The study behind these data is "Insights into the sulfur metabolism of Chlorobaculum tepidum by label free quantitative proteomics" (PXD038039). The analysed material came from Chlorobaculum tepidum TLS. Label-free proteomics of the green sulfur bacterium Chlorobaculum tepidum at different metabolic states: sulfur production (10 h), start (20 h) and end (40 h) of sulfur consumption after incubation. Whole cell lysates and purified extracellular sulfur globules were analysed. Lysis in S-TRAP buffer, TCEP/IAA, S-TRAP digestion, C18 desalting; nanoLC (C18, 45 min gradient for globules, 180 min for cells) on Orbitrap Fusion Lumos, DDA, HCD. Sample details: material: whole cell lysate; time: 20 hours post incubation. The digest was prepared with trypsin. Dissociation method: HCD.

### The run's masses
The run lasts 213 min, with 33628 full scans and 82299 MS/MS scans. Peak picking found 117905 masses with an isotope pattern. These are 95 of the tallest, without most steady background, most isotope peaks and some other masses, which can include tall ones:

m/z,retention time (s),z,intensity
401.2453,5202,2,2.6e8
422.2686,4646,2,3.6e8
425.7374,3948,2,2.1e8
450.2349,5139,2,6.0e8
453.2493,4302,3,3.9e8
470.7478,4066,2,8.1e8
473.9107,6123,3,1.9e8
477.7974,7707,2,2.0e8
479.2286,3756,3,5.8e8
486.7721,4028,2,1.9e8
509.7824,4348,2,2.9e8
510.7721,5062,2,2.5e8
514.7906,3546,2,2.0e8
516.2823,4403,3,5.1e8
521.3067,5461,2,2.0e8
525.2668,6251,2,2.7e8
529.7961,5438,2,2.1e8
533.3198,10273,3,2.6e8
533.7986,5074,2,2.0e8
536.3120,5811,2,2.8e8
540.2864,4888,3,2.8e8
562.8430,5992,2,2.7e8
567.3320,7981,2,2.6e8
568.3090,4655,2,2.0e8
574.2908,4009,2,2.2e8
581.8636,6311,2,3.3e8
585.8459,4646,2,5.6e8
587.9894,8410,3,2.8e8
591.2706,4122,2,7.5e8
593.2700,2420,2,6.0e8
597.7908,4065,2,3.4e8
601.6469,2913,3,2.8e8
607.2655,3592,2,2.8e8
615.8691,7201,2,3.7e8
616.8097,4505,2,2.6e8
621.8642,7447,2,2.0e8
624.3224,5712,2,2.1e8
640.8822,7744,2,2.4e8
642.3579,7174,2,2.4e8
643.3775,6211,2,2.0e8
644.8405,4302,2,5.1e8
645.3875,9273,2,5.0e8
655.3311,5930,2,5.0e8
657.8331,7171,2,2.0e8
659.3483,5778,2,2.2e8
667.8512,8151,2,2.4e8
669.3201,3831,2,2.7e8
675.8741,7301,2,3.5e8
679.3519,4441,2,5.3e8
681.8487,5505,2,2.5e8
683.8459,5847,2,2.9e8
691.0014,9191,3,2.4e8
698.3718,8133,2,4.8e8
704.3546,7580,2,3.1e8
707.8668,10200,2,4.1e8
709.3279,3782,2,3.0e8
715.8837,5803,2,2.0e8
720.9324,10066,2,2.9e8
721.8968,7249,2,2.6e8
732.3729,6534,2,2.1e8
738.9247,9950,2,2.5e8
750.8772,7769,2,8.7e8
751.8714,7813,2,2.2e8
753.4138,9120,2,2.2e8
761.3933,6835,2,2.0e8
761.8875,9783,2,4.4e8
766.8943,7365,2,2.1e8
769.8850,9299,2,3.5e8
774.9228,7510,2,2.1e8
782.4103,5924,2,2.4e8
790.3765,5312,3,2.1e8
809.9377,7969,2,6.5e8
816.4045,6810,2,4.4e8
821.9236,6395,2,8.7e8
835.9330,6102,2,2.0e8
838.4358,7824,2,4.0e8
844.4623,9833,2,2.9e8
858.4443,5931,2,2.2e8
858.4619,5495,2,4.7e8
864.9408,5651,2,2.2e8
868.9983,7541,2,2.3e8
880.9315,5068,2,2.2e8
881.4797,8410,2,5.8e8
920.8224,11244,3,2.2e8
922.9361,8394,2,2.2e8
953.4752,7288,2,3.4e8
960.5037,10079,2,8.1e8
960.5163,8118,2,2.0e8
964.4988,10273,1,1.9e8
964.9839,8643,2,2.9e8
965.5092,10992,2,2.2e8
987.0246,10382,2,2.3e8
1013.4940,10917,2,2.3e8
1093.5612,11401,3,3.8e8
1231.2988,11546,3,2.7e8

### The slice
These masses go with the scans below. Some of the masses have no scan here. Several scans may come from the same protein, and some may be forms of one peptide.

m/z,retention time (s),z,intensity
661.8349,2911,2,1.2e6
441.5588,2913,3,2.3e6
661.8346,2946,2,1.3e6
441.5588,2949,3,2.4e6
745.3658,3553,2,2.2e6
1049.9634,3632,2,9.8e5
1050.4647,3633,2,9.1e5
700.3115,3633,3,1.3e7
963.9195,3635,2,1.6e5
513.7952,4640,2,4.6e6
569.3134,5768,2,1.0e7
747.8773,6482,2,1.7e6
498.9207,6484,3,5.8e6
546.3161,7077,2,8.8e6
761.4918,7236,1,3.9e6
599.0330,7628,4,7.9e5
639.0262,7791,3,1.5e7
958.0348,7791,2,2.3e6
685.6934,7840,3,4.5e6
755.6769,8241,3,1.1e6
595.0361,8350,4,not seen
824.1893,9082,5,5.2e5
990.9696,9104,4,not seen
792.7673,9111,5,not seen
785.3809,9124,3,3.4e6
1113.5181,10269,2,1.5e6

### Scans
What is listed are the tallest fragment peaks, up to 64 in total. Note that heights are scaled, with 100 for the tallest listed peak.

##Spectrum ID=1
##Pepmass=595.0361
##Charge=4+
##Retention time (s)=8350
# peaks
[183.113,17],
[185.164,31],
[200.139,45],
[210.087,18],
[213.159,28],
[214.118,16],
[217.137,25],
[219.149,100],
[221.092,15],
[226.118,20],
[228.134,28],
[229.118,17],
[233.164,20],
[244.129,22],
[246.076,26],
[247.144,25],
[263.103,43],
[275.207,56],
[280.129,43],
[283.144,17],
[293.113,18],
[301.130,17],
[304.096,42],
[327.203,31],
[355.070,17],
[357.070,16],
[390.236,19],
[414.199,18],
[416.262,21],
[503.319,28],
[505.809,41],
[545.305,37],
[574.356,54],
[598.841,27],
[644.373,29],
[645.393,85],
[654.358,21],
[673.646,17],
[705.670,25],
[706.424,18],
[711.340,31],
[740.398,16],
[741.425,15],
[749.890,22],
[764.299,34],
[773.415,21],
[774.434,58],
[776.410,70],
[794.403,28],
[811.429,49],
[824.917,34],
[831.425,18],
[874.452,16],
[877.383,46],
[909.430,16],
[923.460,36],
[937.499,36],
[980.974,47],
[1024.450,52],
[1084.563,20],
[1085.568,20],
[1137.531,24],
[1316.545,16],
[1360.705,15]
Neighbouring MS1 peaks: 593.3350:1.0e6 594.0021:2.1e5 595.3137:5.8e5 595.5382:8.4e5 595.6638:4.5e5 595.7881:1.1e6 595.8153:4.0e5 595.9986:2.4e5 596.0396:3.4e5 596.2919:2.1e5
Best match: DGMIDGQYHYLFYEAALDKK
How sure: very high
From: Uncharacterized protein (CT1900, Q8KB89)
Peak labels:
275.21  y2
390.24  y3
503.32  y4
574.36  y5
645.39  y6
774.43  y7
937.50  y8
1084.56  y9
1360.71  y11
923.46  y15(2+)
980.97  y16(2+)
304.10  b3
414.20  int(IDGQ)
1085.57  y9+i

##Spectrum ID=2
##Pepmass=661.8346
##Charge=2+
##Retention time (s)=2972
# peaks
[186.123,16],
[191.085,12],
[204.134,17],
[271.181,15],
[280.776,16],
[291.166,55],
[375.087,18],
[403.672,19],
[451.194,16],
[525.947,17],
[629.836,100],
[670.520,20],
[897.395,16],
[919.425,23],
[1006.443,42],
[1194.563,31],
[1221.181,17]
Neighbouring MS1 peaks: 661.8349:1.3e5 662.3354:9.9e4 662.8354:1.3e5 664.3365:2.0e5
Best match: KGEDTQM[Oxidation]IISGK
How sure: very high
From: Gas vesicle protein (CT1907, Q8KB82)
Peak labels:
204.13  y2
291.17  y3
1194.56  y11
186.12  b2
403.67  b7(2+)
919.43  b8
629.84  precursor-CH4SO(2+)

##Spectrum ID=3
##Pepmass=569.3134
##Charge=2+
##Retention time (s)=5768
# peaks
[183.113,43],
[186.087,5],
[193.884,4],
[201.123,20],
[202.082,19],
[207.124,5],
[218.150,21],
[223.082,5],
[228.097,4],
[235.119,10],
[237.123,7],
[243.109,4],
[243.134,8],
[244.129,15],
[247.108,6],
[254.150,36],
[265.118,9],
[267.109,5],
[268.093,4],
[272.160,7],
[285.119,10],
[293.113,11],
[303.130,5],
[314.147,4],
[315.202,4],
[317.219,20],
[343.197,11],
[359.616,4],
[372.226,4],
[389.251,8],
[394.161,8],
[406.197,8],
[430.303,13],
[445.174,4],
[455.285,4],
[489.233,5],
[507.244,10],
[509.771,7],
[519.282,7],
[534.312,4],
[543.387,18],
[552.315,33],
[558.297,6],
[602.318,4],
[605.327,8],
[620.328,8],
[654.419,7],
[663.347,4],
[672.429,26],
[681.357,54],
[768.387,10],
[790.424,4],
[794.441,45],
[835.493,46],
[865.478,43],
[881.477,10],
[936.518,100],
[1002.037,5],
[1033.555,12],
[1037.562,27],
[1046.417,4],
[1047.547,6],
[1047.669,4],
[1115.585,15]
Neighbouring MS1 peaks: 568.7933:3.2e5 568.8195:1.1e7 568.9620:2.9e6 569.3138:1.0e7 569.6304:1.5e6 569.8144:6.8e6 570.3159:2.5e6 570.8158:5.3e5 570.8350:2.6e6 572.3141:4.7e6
Best match: NSTYELLVAK
How sure: very high
From: Uncharacterized protein (CT1900, Q8KB89)
Peak labels:
218.15  y2
317.22  y3
430.30  y4
543.39  y5
672.43  y6
835.49  y7
202.08  b2
303.13  b3
201.12  y2-NH3
654.42  y6-H2O
285.12  b3-H2O
394.16  int(TYE)
406.20  int(YEL)
455.29  int(ELLV)
507.24  int(TYEL)
519.28  int(YELL)
Further peaks fit a co-eluting peptide: VTAAIEYTLR, charge 2, m/z 568.82; its peaks: b3 272.16, b4 343.20, y3 389.25, y4 552.32, y5 681.36, y6 794.44, y7 865.48, y8 936.52, y9 1037.56

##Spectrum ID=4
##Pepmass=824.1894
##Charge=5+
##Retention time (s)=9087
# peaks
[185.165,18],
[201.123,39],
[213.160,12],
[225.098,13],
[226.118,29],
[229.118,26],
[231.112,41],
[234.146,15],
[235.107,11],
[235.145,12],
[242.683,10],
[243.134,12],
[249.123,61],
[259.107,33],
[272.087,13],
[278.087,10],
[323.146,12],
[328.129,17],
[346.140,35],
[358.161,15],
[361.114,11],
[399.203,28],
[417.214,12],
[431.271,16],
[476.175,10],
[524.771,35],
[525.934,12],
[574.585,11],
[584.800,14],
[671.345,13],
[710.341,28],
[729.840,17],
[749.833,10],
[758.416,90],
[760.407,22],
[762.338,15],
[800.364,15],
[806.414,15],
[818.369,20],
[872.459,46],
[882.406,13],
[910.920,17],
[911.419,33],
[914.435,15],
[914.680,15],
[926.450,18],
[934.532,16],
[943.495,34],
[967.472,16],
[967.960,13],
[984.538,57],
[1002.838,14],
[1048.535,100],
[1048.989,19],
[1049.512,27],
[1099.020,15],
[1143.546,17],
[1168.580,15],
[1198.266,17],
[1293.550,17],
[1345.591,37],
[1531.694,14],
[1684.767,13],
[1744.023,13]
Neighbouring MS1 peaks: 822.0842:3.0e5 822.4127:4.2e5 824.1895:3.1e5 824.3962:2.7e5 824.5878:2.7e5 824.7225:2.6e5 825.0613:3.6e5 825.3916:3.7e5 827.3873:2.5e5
Best match: EFSVSSNMWRPEELDIVYLGHQESDSHANPTEQKR selected as M+1
How sure: high
From: Uncharacterized protein (CT1900, Q8KB89)
Peak labels:
431.27  y3
758.42  y6
872.46  y7
943.50  y8
882.41  y15(2+)
910.92  y16(2+)
1048.99  y18(2+)
259.11  b2-H2O
346.14  b3-H2O
249.12  a2
323.15  int(GHQ)
358.16  int(ELD)
911.42  y16(2+)+i

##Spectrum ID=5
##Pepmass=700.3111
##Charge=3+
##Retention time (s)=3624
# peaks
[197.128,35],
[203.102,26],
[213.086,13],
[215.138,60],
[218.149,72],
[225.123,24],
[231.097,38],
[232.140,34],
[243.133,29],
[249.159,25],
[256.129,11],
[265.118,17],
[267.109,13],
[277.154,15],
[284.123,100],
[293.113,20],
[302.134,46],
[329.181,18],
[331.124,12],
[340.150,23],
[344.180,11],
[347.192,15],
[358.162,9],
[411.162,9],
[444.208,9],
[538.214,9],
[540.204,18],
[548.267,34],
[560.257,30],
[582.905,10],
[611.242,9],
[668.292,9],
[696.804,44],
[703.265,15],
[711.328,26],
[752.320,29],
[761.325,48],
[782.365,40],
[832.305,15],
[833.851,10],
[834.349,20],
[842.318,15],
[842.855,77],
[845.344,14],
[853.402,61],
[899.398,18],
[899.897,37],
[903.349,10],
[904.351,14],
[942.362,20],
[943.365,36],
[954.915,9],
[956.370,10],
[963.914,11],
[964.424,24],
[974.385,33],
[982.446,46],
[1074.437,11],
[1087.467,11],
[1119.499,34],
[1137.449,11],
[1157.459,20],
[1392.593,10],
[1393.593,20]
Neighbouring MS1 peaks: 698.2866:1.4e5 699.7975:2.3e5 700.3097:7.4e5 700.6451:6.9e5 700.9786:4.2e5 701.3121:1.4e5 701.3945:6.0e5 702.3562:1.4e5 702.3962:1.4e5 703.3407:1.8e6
Best match: ATELYEGSEHEAAYSNEAK
How sure: very high
From: Gas vesicle protein (CT1907, Q8KB82)
Peak labels:
218.15  y2
347.19  y3
548.27  y5
711.33  y6
782.37  y7
853.40  y8
982.45  y9
1119.50  y10
560.26  y10(2+)
668.29  y12(2+)
1392.59  y13
696.80  y13(2+)
761.33  y14(2+)
842.86  y15(2+)
899.40  y16(2+)
963.91  y17(2+)
302.13  b3
329.18  y3-H2O
444.21  y4-NH3
752.32  y14-H2O(2+)
833.85  y15-H2O(2+)
834.35  y15-NH3(2+)
954.92  y17-H2O(2+)
284.12  b3-H2O
203.10  int(TE-CO)
213.09  int(TE-H2O)
215.14  int(EL-CO)
225.12  int(EL-H2O)
231.10  int(TE)
243.13  int(EL)
249.16  int(LY-CO)
265.12  int(YE-CO)
267.11  int(EH)
277.15  int(LY)
293.11  int(YE)
331.12  int(SNE)
344.18  int(TEL)
411.16  int(GSEH)
899.90  y16(2+)+i

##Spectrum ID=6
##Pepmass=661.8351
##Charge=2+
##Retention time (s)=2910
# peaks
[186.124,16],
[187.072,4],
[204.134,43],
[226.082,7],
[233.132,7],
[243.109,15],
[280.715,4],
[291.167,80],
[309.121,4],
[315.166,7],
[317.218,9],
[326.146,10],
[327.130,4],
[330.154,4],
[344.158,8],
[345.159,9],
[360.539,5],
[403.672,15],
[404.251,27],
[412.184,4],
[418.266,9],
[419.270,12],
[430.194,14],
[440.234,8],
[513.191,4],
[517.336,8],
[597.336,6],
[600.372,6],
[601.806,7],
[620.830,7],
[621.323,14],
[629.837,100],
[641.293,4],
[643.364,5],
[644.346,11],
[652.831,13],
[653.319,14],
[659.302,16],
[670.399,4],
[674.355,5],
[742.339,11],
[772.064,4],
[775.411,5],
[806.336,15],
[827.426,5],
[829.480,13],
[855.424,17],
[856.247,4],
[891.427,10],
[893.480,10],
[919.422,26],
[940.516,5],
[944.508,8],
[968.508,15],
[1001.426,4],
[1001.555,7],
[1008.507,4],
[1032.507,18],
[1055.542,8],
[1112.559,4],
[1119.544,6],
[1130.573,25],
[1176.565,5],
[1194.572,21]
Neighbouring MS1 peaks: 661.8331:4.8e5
Same precursor as scan 2. Shared peaks include scan 2's b2, b7(2+), b8, y2, y3 and y11.
Best match: KGEDTQM[Oxidation]IISGK
How sure: very high
From: Gas vesicle protein (CT1907, Q8KB82)
Peak labels:
204.13  y2
291.17  y3
404.25  y4
517.34  y5
893.48  y8
1008.51  y9
1194.57  y11
186.12  b2
315.17  b3
430.19  b4
659.30  b6
330.15  b6(2+)
806.34  b7
403.67  b7(2+)
919.42  b8
1032.51  b9
1119.54  b10
1176.57  b11
600.37  y6-CH4SO
775.41  y7-NH3
829.48  y8-CH4SO
944.51  y9-CH4SO
1130.57  y11-CH4SO
412.18  b4-H2O
641.29  b6-H2O
742.34  b7-CH4SO
855.42  b8-CH4SO
968.51  b9-CH4SO
1055.54  b10-CH4SO
1112.56  b11-CH4SO
891.43  a8
629.84  precursor-CH4SO(2+)
652.83  precursor-H2O(2+)
653.32  precursor-NH3(2+)
187.07  int(GE)

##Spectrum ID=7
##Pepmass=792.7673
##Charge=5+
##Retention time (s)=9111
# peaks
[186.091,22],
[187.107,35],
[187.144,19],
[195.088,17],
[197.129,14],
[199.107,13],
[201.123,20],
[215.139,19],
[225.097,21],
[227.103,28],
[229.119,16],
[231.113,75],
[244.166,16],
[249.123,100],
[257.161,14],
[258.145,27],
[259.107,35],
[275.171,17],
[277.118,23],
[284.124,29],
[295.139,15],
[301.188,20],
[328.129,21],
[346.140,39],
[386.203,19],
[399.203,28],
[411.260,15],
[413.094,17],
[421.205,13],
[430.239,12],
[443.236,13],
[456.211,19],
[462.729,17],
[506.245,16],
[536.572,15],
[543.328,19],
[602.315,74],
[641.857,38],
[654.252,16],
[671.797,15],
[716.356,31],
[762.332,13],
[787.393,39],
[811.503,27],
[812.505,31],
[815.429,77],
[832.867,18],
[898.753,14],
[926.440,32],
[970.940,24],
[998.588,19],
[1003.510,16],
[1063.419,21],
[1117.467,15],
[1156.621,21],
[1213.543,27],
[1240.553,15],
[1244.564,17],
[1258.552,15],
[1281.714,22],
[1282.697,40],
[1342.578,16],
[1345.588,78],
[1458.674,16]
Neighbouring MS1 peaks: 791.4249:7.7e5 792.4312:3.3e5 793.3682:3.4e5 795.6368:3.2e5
Best match: EFSVSSNMWRPEELDIVYLGHQESDSHANPTEQK
How sure: high
From: Uncharacterized protein (CT1900, Q8KB89)
Peak labels:
275.17  y2
602.32  y5
716.36  y6
787.39  y7
462.73  y8(2+)
506.25  y9(2+)
1213.54  y11
1342.58  y12
671.80  y12(2+)
536.57  y14(3+)
832.87  y15(2+)
970.94  y17(2+)
277.12  b2
257.16  y2-H2O
258.15  y2-NH3
386.20  y3-H2O
259.11  b2-H2O
346.14  b3-H2O
249.12  a2
421.21  int(FSVS)
456.21  int(PTEQ)

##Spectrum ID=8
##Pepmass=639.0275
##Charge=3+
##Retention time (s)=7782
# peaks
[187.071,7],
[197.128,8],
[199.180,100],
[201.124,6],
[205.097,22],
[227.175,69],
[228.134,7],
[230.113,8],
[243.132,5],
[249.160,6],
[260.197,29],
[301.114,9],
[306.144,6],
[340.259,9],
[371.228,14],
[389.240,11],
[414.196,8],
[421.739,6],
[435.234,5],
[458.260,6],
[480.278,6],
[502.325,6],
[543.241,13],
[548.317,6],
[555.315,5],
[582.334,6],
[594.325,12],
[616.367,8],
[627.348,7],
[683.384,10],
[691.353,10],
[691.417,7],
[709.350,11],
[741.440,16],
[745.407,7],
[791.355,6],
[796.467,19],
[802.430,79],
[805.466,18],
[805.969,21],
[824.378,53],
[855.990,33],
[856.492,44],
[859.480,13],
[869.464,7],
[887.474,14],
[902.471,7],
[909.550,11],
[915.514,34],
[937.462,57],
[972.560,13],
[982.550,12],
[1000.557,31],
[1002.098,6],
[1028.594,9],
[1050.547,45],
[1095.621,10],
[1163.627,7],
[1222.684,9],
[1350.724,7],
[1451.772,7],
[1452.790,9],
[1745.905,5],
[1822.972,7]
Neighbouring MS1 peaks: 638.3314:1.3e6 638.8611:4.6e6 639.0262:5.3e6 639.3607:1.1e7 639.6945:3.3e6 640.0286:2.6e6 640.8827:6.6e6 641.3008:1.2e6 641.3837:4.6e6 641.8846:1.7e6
Best match: GFTQTRPVLLGENIEIK
How sure: very high
From: Uncharacterized protein (CT1900, Q8KB89)
Peak labels:
260.20  y2
389.24  y3
502.33  y4
616.37  y5
745.41  y6
802.43  y7
915.51  y8
458.26  y8(2+)
1028.59  y9
741.44  y13(2+)
805.47  y14(2+)
855.99  y15(2+)
205.10  b2
306.14  b3
691.35  b6
887.47  b8
1000.56  b9
371.23  y3-H2O
796.47  y14-H2O(2+)
869.46  b8-H2O
435.23  b8-H2O(2+)
982.55  b9-H2O
1095.62  b10-H2O
548.32  b10-H2O(2+)
859.48  a8
972.56  a9
301.11  int(GEN)
414.20  int(LGEN)
805.97  y14(2+)+i
856.49  y15(2+)+i
Further peaks fit a co-eluting peptide: LLIIDDNGYLK, charge 2, m/z 638.86; its peaks: b2 227.18, b3 340.26, y4 480.28, y5 594.33, y6 709.35, y7 824.38, y8 937.46, y9 1050.55, y10 1163.63

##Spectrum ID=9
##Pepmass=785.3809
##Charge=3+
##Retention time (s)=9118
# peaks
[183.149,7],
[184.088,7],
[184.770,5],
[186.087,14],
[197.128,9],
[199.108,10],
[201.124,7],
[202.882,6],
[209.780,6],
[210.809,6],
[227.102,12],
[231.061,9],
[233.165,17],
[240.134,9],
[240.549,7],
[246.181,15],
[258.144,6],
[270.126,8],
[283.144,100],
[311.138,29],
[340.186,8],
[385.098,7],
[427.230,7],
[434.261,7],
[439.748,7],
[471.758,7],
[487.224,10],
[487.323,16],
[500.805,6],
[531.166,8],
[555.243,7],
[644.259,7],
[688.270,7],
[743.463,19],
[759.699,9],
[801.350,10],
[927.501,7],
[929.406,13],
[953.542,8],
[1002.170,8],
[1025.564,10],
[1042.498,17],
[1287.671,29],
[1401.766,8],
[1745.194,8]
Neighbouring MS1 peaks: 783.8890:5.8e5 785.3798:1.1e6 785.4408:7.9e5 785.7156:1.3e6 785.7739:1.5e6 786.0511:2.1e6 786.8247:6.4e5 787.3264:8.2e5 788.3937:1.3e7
Best match: YFLDDDGQLSNDFSHIQIVK
How sure: low
From: Uncharacterized protein (CT1900, Q8KB89), if the peptide is right
Peak labels:
246.18  y2
487.32  y4
1287.67  y11
311.14  b2
953.54  y8-H2O
283.14  a2

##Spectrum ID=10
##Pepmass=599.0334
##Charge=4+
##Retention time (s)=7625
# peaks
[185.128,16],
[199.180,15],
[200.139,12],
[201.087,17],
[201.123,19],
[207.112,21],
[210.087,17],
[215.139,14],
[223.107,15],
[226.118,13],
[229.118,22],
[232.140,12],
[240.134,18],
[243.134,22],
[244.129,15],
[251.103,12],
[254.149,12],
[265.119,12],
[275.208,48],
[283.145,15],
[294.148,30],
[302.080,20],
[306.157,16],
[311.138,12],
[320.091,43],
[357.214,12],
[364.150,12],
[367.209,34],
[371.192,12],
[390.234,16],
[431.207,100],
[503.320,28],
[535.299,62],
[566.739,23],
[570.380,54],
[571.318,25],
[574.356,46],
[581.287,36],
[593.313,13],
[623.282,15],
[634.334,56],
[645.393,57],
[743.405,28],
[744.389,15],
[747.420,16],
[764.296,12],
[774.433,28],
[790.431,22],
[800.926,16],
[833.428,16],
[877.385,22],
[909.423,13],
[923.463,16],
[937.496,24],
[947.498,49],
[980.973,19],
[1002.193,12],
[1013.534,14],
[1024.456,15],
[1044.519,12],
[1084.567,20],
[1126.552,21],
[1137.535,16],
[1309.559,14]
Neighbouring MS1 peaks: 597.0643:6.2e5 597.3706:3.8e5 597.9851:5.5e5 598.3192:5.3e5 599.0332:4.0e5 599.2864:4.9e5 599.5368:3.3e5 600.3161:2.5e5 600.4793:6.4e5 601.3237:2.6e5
Relative to scan 1, this peptide measures about 15.99 Da heavier. Shared peaks include that scan's y4, y5, y6, y7, y8, y9, y15(2+) and y16(2+). Shifted by that mass: that scan's b3 to 320.09.
Best match: DGM[Oxidation]IDGQYHYLFYEAALDKK
How sure: very high
From: Uncharacterized protein (CT1900, Q8KB89)
Peak labels:
275.21  y2
390.23  y3
503.32  y4
574.36  y5
645.39  y6
774.43  y7
937.50  y8
1084.57  y9
923.46  y15(2+)
980.97  y16(2+)
320.09  b3
1309.56  b11
302.08  b3-H2O
357.21  int(LDK)
364.15  int(YEA)
371.19  int(AALD)

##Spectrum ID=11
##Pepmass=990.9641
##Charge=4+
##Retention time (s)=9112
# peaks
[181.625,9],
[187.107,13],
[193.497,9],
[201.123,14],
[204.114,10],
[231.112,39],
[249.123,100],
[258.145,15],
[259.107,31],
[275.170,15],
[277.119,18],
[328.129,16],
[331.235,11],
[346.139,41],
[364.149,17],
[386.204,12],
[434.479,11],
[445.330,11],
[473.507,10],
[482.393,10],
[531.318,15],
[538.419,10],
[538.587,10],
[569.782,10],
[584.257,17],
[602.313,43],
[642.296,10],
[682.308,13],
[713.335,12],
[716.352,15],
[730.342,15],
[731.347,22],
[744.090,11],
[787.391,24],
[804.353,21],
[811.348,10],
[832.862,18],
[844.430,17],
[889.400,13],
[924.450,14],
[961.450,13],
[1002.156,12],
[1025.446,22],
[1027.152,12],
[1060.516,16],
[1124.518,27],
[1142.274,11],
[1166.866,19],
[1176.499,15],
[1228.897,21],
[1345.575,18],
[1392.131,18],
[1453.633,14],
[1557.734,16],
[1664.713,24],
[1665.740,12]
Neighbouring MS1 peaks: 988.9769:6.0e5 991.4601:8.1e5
Best match: EFSVSSNMWRPEELDIVYLGHQESDSHANPTEQK selected as M+1
How sure: high
From: Uncharacterized protein (CT1900, Q8KB89)
Peak labels:
275.17  y2
602.31  y5
716.35  y6
787.39  y7
924.45  y8
804.35  y14(2+)
1664.71  y15
832.86  y15(2+)
889.40  y16(2+)
277.12  b2
364.15  b3
258.15  y2-NH3
386.20  y3-H2O
259.11  b2-H2O
346.14  b3-H2O
249.12  a2
187.11  int(SV)
584.26  int(PEELD)

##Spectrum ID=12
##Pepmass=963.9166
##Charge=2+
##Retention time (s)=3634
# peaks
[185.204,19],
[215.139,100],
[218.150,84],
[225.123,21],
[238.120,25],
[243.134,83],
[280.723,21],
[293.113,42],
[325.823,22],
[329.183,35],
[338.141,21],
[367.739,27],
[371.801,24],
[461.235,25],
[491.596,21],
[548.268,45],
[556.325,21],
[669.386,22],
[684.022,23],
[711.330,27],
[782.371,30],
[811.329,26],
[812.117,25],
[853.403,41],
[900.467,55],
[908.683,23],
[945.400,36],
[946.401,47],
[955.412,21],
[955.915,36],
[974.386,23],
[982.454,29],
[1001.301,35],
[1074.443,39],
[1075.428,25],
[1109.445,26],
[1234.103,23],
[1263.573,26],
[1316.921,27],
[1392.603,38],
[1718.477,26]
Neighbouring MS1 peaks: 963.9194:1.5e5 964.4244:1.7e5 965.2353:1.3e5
Against scan 5, the neutral mass is about 172.09 Da lighter. Shared peaks include scan 5's y2, y5, y6, y7, y8, y9 and y13.
Best match: ELYEGSEHEAAYSNEAK
How sure: very high
From: Gas vesicle protein (CT1907, Q8KB82)
Peak labels:
218.15  y2
461.24  y4
548.27  y5
711.33  y6
782.37  y7
853.40  y8
982.45  y9
1392.60  y13
243.13  b2
945.40  b8
1074.44  b9
329.18  y3-H2O
225.12  b2-H2O
215.14  a2
955.41  precursor-NH3(2+)
293.11  int(YE)
955.92  precursor-NH3(2+)+i

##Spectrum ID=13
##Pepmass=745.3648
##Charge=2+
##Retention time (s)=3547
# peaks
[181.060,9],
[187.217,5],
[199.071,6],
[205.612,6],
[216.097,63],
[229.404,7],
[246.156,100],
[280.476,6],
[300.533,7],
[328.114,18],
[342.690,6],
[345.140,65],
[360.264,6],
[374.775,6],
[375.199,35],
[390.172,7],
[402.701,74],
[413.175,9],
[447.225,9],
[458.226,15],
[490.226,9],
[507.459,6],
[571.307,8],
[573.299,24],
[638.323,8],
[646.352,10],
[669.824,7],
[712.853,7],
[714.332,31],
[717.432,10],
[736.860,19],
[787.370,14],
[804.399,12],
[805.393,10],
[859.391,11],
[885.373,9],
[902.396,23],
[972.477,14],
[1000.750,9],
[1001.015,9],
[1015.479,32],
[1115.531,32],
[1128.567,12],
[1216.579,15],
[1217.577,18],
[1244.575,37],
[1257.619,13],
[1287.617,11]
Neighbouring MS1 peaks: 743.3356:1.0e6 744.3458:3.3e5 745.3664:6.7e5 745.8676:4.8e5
Best match: SQEIIDSARDEAR
How sure: very high
From: Gas vesicle protein (CT1907, Q8KB82)
Peak labels:
246.16  y2
375.20  y3
490.23  y4
804.40  y7
402.70  y7(2+)
573.30  y10(2+)
216.10  b2
345.14  b3
458.23  b4
571.31  b5
1115.53  b10
1244.58  b11
787.37  y7-NH3
902.40  y8-NH3
1015.48  y9-NH3
1128.57  y10-NH3
199.07  b2-NH3
328.11  b3-NH3
1216.58  a11
1217.58  a11+i

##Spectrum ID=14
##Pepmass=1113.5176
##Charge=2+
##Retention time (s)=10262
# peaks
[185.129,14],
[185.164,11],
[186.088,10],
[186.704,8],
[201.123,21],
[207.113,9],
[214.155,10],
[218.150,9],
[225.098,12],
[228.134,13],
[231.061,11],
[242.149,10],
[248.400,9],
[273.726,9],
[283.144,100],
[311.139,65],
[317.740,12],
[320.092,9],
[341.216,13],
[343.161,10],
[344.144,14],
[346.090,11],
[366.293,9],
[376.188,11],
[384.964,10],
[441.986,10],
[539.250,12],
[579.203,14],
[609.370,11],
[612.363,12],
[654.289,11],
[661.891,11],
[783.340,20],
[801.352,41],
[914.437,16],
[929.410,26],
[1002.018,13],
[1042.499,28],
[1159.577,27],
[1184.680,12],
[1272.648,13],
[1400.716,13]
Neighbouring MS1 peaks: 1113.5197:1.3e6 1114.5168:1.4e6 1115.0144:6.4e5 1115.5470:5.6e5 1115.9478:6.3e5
Best match: YFLDDDGQLSNDFSHIQIV
How sure: high
From: Uncharacterized protein (CT1900, Q8KB89)
Peak labels:
609.37  y5
1159.58  y10
1272.65  y11
1400.72  y12
311.14  b2
539.25  b4
341.22  y3-H2O
283.14  a2
344.14  int(LDD)
346.09  int(DDD)
376.19  int(FLD)

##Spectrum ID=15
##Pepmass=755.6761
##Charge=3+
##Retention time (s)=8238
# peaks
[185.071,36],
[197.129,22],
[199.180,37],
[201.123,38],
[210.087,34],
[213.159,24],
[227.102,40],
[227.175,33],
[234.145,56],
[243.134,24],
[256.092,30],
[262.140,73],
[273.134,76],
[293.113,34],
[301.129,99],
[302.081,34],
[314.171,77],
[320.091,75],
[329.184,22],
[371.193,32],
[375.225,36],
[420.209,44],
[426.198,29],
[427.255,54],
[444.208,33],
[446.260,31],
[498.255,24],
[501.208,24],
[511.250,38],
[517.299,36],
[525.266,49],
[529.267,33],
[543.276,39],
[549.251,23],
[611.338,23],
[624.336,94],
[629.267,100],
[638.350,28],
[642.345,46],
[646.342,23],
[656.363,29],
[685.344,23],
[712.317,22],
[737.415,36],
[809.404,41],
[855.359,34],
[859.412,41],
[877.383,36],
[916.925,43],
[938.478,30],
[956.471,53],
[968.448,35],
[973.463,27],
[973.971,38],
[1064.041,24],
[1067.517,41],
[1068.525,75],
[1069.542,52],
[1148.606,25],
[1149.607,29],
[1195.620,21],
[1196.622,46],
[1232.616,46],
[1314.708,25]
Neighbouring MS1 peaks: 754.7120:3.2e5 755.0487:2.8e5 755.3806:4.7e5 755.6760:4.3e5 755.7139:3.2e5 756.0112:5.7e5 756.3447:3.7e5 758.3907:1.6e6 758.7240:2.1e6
Against scan 10, this peptide measures about 128.10 Da lighter. The peaks in common include scan 10's b3. Moved by the same mass: that scan's y3 to 262.14 (y2 here), y4 to 375.23 (y3 here), y5 to 446.26 (y4 here), y6 to 517.30 (y5 here), y7 to 646.34 (y6 here).
Best match: DGM[Oxidation]IDGQYHYLFYEAALDK
How sure: very high
From: Uncharacterized protein (CT1900, Q8KB89)
Peak labels:
262.14  y2
375.23  y3
446.26  y4
517.30  y5
646.34  y6
809.40  y7
956.47  y8
1069.54  y9
1232.62  y10
685.34  y11(2+)
859.41  y14(2+)
916.93  y15(2+)
973.46  y16(2+)
320.09  b3
256.09  b3-CH4SO
302.08  b3-H2O
371.19  int(AALD)
973.97  y16(2+)+i
Further peaks fit a co-eluting peptide: HYEAQPELVKEILYEGESK, charge 3, m/z 754.72; its peaks: y2 234.15, b2 301.13, y4 420.21, b4 501.21, y5 549.25, b5 629.27, y6 712.32, b7 855.36, y8 938.48, b8 968.45, b9 1067.52, y10 1195.62

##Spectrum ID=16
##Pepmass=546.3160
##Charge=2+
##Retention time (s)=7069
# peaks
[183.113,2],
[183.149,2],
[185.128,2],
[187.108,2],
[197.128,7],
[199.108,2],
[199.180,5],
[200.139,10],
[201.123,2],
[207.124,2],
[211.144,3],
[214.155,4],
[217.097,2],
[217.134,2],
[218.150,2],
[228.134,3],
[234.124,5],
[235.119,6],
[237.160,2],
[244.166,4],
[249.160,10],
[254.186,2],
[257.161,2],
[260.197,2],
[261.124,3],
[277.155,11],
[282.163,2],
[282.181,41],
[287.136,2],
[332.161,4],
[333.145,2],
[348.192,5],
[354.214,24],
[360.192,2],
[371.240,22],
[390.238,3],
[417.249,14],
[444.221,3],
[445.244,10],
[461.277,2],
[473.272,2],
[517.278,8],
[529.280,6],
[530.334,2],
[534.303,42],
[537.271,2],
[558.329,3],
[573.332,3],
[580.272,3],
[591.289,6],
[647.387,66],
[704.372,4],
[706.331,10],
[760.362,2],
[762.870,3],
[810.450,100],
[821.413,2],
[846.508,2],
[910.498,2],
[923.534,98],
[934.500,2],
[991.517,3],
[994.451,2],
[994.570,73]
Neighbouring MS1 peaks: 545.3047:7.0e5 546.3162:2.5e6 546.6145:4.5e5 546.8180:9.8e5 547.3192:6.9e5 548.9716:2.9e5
Best match: PALYLYPVR
How sure: very high
From: Uncharacterized protein (CT1900, Q8KB89)
Peak labels:
371.24  y3
534.30  y4
647.39  y5
810.45  y6
923.53  y7
994.57  y8
282.18  b3
445.24  b4
558.33  b5
257.16  y2-NH3
354.21  y3-NH3
517.28  y4-NH3
254.19  a3
417.25  a4
530.33  a5
185.13  int(AL)
197.13  int(PV)
249.16  int(LY-CO)
261.12  int(YP)
277.16  int(LY)
348.19  int(ALY)
360.19  int(YPV)
390.24  int(LYL)
461.28  int(ALYL)
473.27  int(LYPV)
537.27  int(YLYP)

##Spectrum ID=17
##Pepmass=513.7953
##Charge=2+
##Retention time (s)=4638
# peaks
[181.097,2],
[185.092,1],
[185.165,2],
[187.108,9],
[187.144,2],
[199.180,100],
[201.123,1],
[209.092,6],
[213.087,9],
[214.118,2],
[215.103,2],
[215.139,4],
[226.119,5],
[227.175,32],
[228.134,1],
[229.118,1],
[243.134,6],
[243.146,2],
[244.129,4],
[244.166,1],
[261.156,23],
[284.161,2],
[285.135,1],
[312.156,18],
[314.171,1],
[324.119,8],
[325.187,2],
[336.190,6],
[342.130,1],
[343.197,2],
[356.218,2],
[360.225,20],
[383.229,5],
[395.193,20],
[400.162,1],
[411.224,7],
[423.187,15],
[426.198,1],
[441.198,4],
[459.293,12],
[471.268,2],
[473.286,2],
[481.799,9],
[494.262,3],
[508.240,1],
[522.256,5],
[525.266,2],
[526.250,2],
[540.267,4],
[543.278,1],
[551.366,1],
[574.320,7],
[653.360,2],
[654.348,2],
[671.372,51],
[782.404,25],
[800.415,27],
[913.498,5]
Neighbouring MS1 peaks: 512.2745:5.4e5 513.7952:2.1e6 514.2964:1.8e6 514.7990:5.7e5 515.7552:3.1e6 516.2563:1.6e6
Best match: LIEPDVVNK
How sure: very high
From: Uncharacterized protein (CT1900, Q8KB89)
Peak labels:
261.16  y2
360.23  y3
459.29  y4
574.32  y5
671.37  y6
336.19  y6(2+)
800.42  y7
913.50  y8
227.18  b2
356.22  b3
243.15  y2-H2O
244.13  y2-NH3
343.20  y3-NH3
653.36  y6-H2O
654.35  y6-NH3
782.40  y7-H2O
199.18  a2
185.09  int(PD-CO)
187.11  int(DV-CO)
213.09  int(PD)
214.12  int(VN)
215.10  int(DV)
215.14  int(IE-CO)
243.13  int(IE)
312.16  int(PDV)
314.17  int(DVV)
324.12  int(EPD-H2O)
342.13  int(EPD)
411.22  int(PDVV)
441.20  int(EPDV)
525.27  int(PDVVN)

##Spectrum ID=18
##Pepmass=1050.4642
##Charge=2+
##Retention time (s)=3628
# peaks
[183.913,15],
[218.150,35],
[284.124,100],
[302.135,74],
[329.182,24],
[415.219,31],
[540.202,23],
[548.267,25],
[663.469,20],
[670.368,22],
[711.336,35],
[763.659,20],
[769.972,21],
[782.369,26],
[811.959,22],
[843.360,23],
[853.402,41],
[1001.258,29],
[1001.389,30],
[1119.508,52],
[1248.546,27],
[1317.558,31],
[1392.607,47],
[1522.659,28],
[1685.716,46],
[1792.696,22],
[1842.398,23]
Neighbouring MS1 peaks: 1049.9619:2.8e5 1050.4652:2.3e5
Best match: ATELYEGSEHEAAYSNEAK selected as M+1
How sure: very high
From: Gas vesicle protein (CT1907, Q8KB82)
Peak labels:
218.15  y2
548.27  y5
711.34  y6
782.37  y7
853.40  y8
1119.51  y10
1248.55  y11
1392.61  y13
302.14  b3
415.22  b4
1317.56  b12
329.18  y3-H2O
284.12  b3-H2O

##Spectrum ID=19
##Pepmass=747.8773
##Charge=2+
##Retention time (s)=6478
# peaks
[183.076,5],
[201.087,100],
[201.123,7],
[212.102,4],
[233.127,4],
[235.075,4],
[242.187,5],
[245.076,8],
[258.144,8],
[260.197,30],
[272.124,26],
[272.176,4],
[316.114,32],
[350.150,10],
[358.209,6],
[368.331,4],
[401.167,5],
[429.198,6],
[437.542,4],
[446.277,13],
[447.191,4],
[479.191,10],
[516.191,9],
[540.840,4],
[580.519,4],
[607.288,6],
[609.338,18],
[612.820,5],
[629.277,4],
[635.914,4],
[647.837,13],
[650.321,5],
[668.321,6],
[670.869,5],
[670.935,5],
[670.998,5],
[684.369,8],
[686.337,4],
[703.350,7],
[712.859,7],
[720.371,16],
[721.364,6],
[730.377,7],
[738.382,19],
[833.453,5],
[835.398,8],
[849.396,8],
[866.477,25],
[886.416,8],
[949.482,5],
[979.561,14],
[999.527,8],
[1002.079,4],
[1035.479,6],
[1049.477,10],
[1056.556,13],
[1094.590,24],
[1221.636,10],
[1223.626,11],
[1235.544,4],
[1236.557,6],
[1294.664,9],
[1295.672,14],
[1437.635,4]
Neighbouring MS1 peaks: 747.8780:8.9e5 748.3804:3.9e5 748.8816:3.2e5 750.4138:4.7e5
Best match: AEAEDLKEYWLK
How sure: very high
From: Uncharacterized protein (CT1900, Q8KB89)
Peak labels:
260.20  y2
446.28  y3
609.34  y4
738.38  y5
866.48  y6
979.56  y7
1094.59  y8
1223.63  y9
1294.66  y10
647.84  y10(2+)
201.09  b2
272.12  b3
401.17  b4
516.19  b5
629.28  b6
886.42  b8
1049.48  b9
242.19  y2-H2O
720.37  y5-H2O
703.35  y11-H2O(2+)
183.08  b2-H2O
245.08  int(ED)
258.14  int(KE)
316.11  int(AED)
350.15  int(YW)
429.20  int(AEDL)
479.19  int(EYW)
607.29  int(KEYW)
1295.67  y10+i

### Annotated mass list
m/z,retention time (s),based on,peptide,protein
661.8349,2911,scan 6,KGEDTQM[Oxidation]IISGK,Gas vesicle protein (Q8KB82)
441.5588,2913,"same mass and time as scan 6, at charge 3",KGEDTQM[Oxidation]IISGK,Gas vesicle protein (Q8KB82)
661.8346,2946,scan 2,KGEDTQM[Oxidation]IISGK,Gas vesicle protein (Q8KB82)
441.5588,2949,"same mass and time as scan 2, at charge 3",KGEDTQM[Oxidation]IISGK,Gas vesicle protein (Q8KB82)
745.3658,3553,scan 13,SQEIIDSARDEAR,Gas vesicle protein (Q8KB82)
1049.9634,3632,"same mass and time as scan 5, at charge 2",ATELYEGSEHEAAYSNEAK,Gas vesicle protein (Q8KB82)
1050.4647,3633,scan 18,ATELYEGSEHEAAYSNEAK selected as M+1,Gas vesicle protein (Q8KB82)
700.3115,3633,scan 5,ATELYEGSEHEAAYSNEAK,Gas vesicle protein (Q8KB82)
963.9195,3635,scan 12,ELYEGSEHEAAYSNEAK,Gas vesicle protein (Q8KB82)
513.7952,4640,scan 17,LIEPDVVNK,Uncharacterized protein (Q8KB89)
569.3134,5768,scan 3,NSTYELLVAK,Uncharacterized protein (Q8KB89)
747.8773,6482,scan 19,AEAEDLKEYWLK,Uncharacterized protein (Q8KB89)
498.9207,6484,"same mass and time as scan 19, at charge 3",AEAEDLKEYWLK,Uncharacterized protein (Q8KB89)
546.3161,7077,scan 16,PALYLYPVR,Uncharacterized protein (Q8KB89)
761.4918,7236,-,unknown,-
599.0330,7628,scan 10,DGM[Oxidation]IDGQYHYLFYEAALDKK,Uncharacterized protein (Q8KB89)
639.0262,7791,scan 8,GFTQTRPVLLGENIEIK,Uncharacterized protein (Q8KB89)
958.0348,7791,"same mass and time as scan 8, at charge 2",GFTQTRPVLLGENIEIK,Uncharacterized protein (Q8KB89)
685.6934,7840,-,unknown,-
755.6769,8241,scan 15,DGM[Oxidation]IDGQYHYLFYEAALDK,Uncharacterized protein (Q8KB89)
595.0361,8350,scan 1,DGMIDGQYHYLFYEAALDKK,Uncharacterized protein (Q8KB89)
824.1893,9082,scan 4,EFSVSSNMWRPEELDIVYLGHQESDSHANPTEQKR selected as M+1,Uncharacterized protein (Q8KB89)
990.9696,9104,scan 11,EFSVSSNMWRPEELDIVYLGHQESDSHANPTEQK selected as M+1,Uncharacterized protein (Q8KB89)
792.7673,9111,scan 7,EFSVSSNMWRPEELDIVYLGHQESDSHANPTEQK,Uncharacterized protein (Q8KB89)
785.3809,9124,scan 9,YFLDDDGQLSNDFSHIQIVK (uncertain),"Uncharacterized protein (Q8KB89), if the peptide is right"
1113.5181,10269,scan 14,YFLDDDGQLSNDFSHIQIV,Uncharacterized protein (Q8KB89)

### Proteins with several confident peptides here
- Scans 1, 3, 4, 7, 8, 10, 11, 14, 15, 16, 17 and 19: 10 peptides of Uncharacterized protein (CT1900, Q8KB89). These scans cover residues 49-58, 124-175, 178-196, 199-207, 239-258, 289-300 and 312-320 of its 381 residues. Scan 9 may belong here too.
- Scans 2, 5, 6, 12, 13 and 18: 4 peptides of Gas vesicle protein (CT1907, Q8KB82). These scans cover residues 33-44, 52-70 and 73-85 of its 108 residues.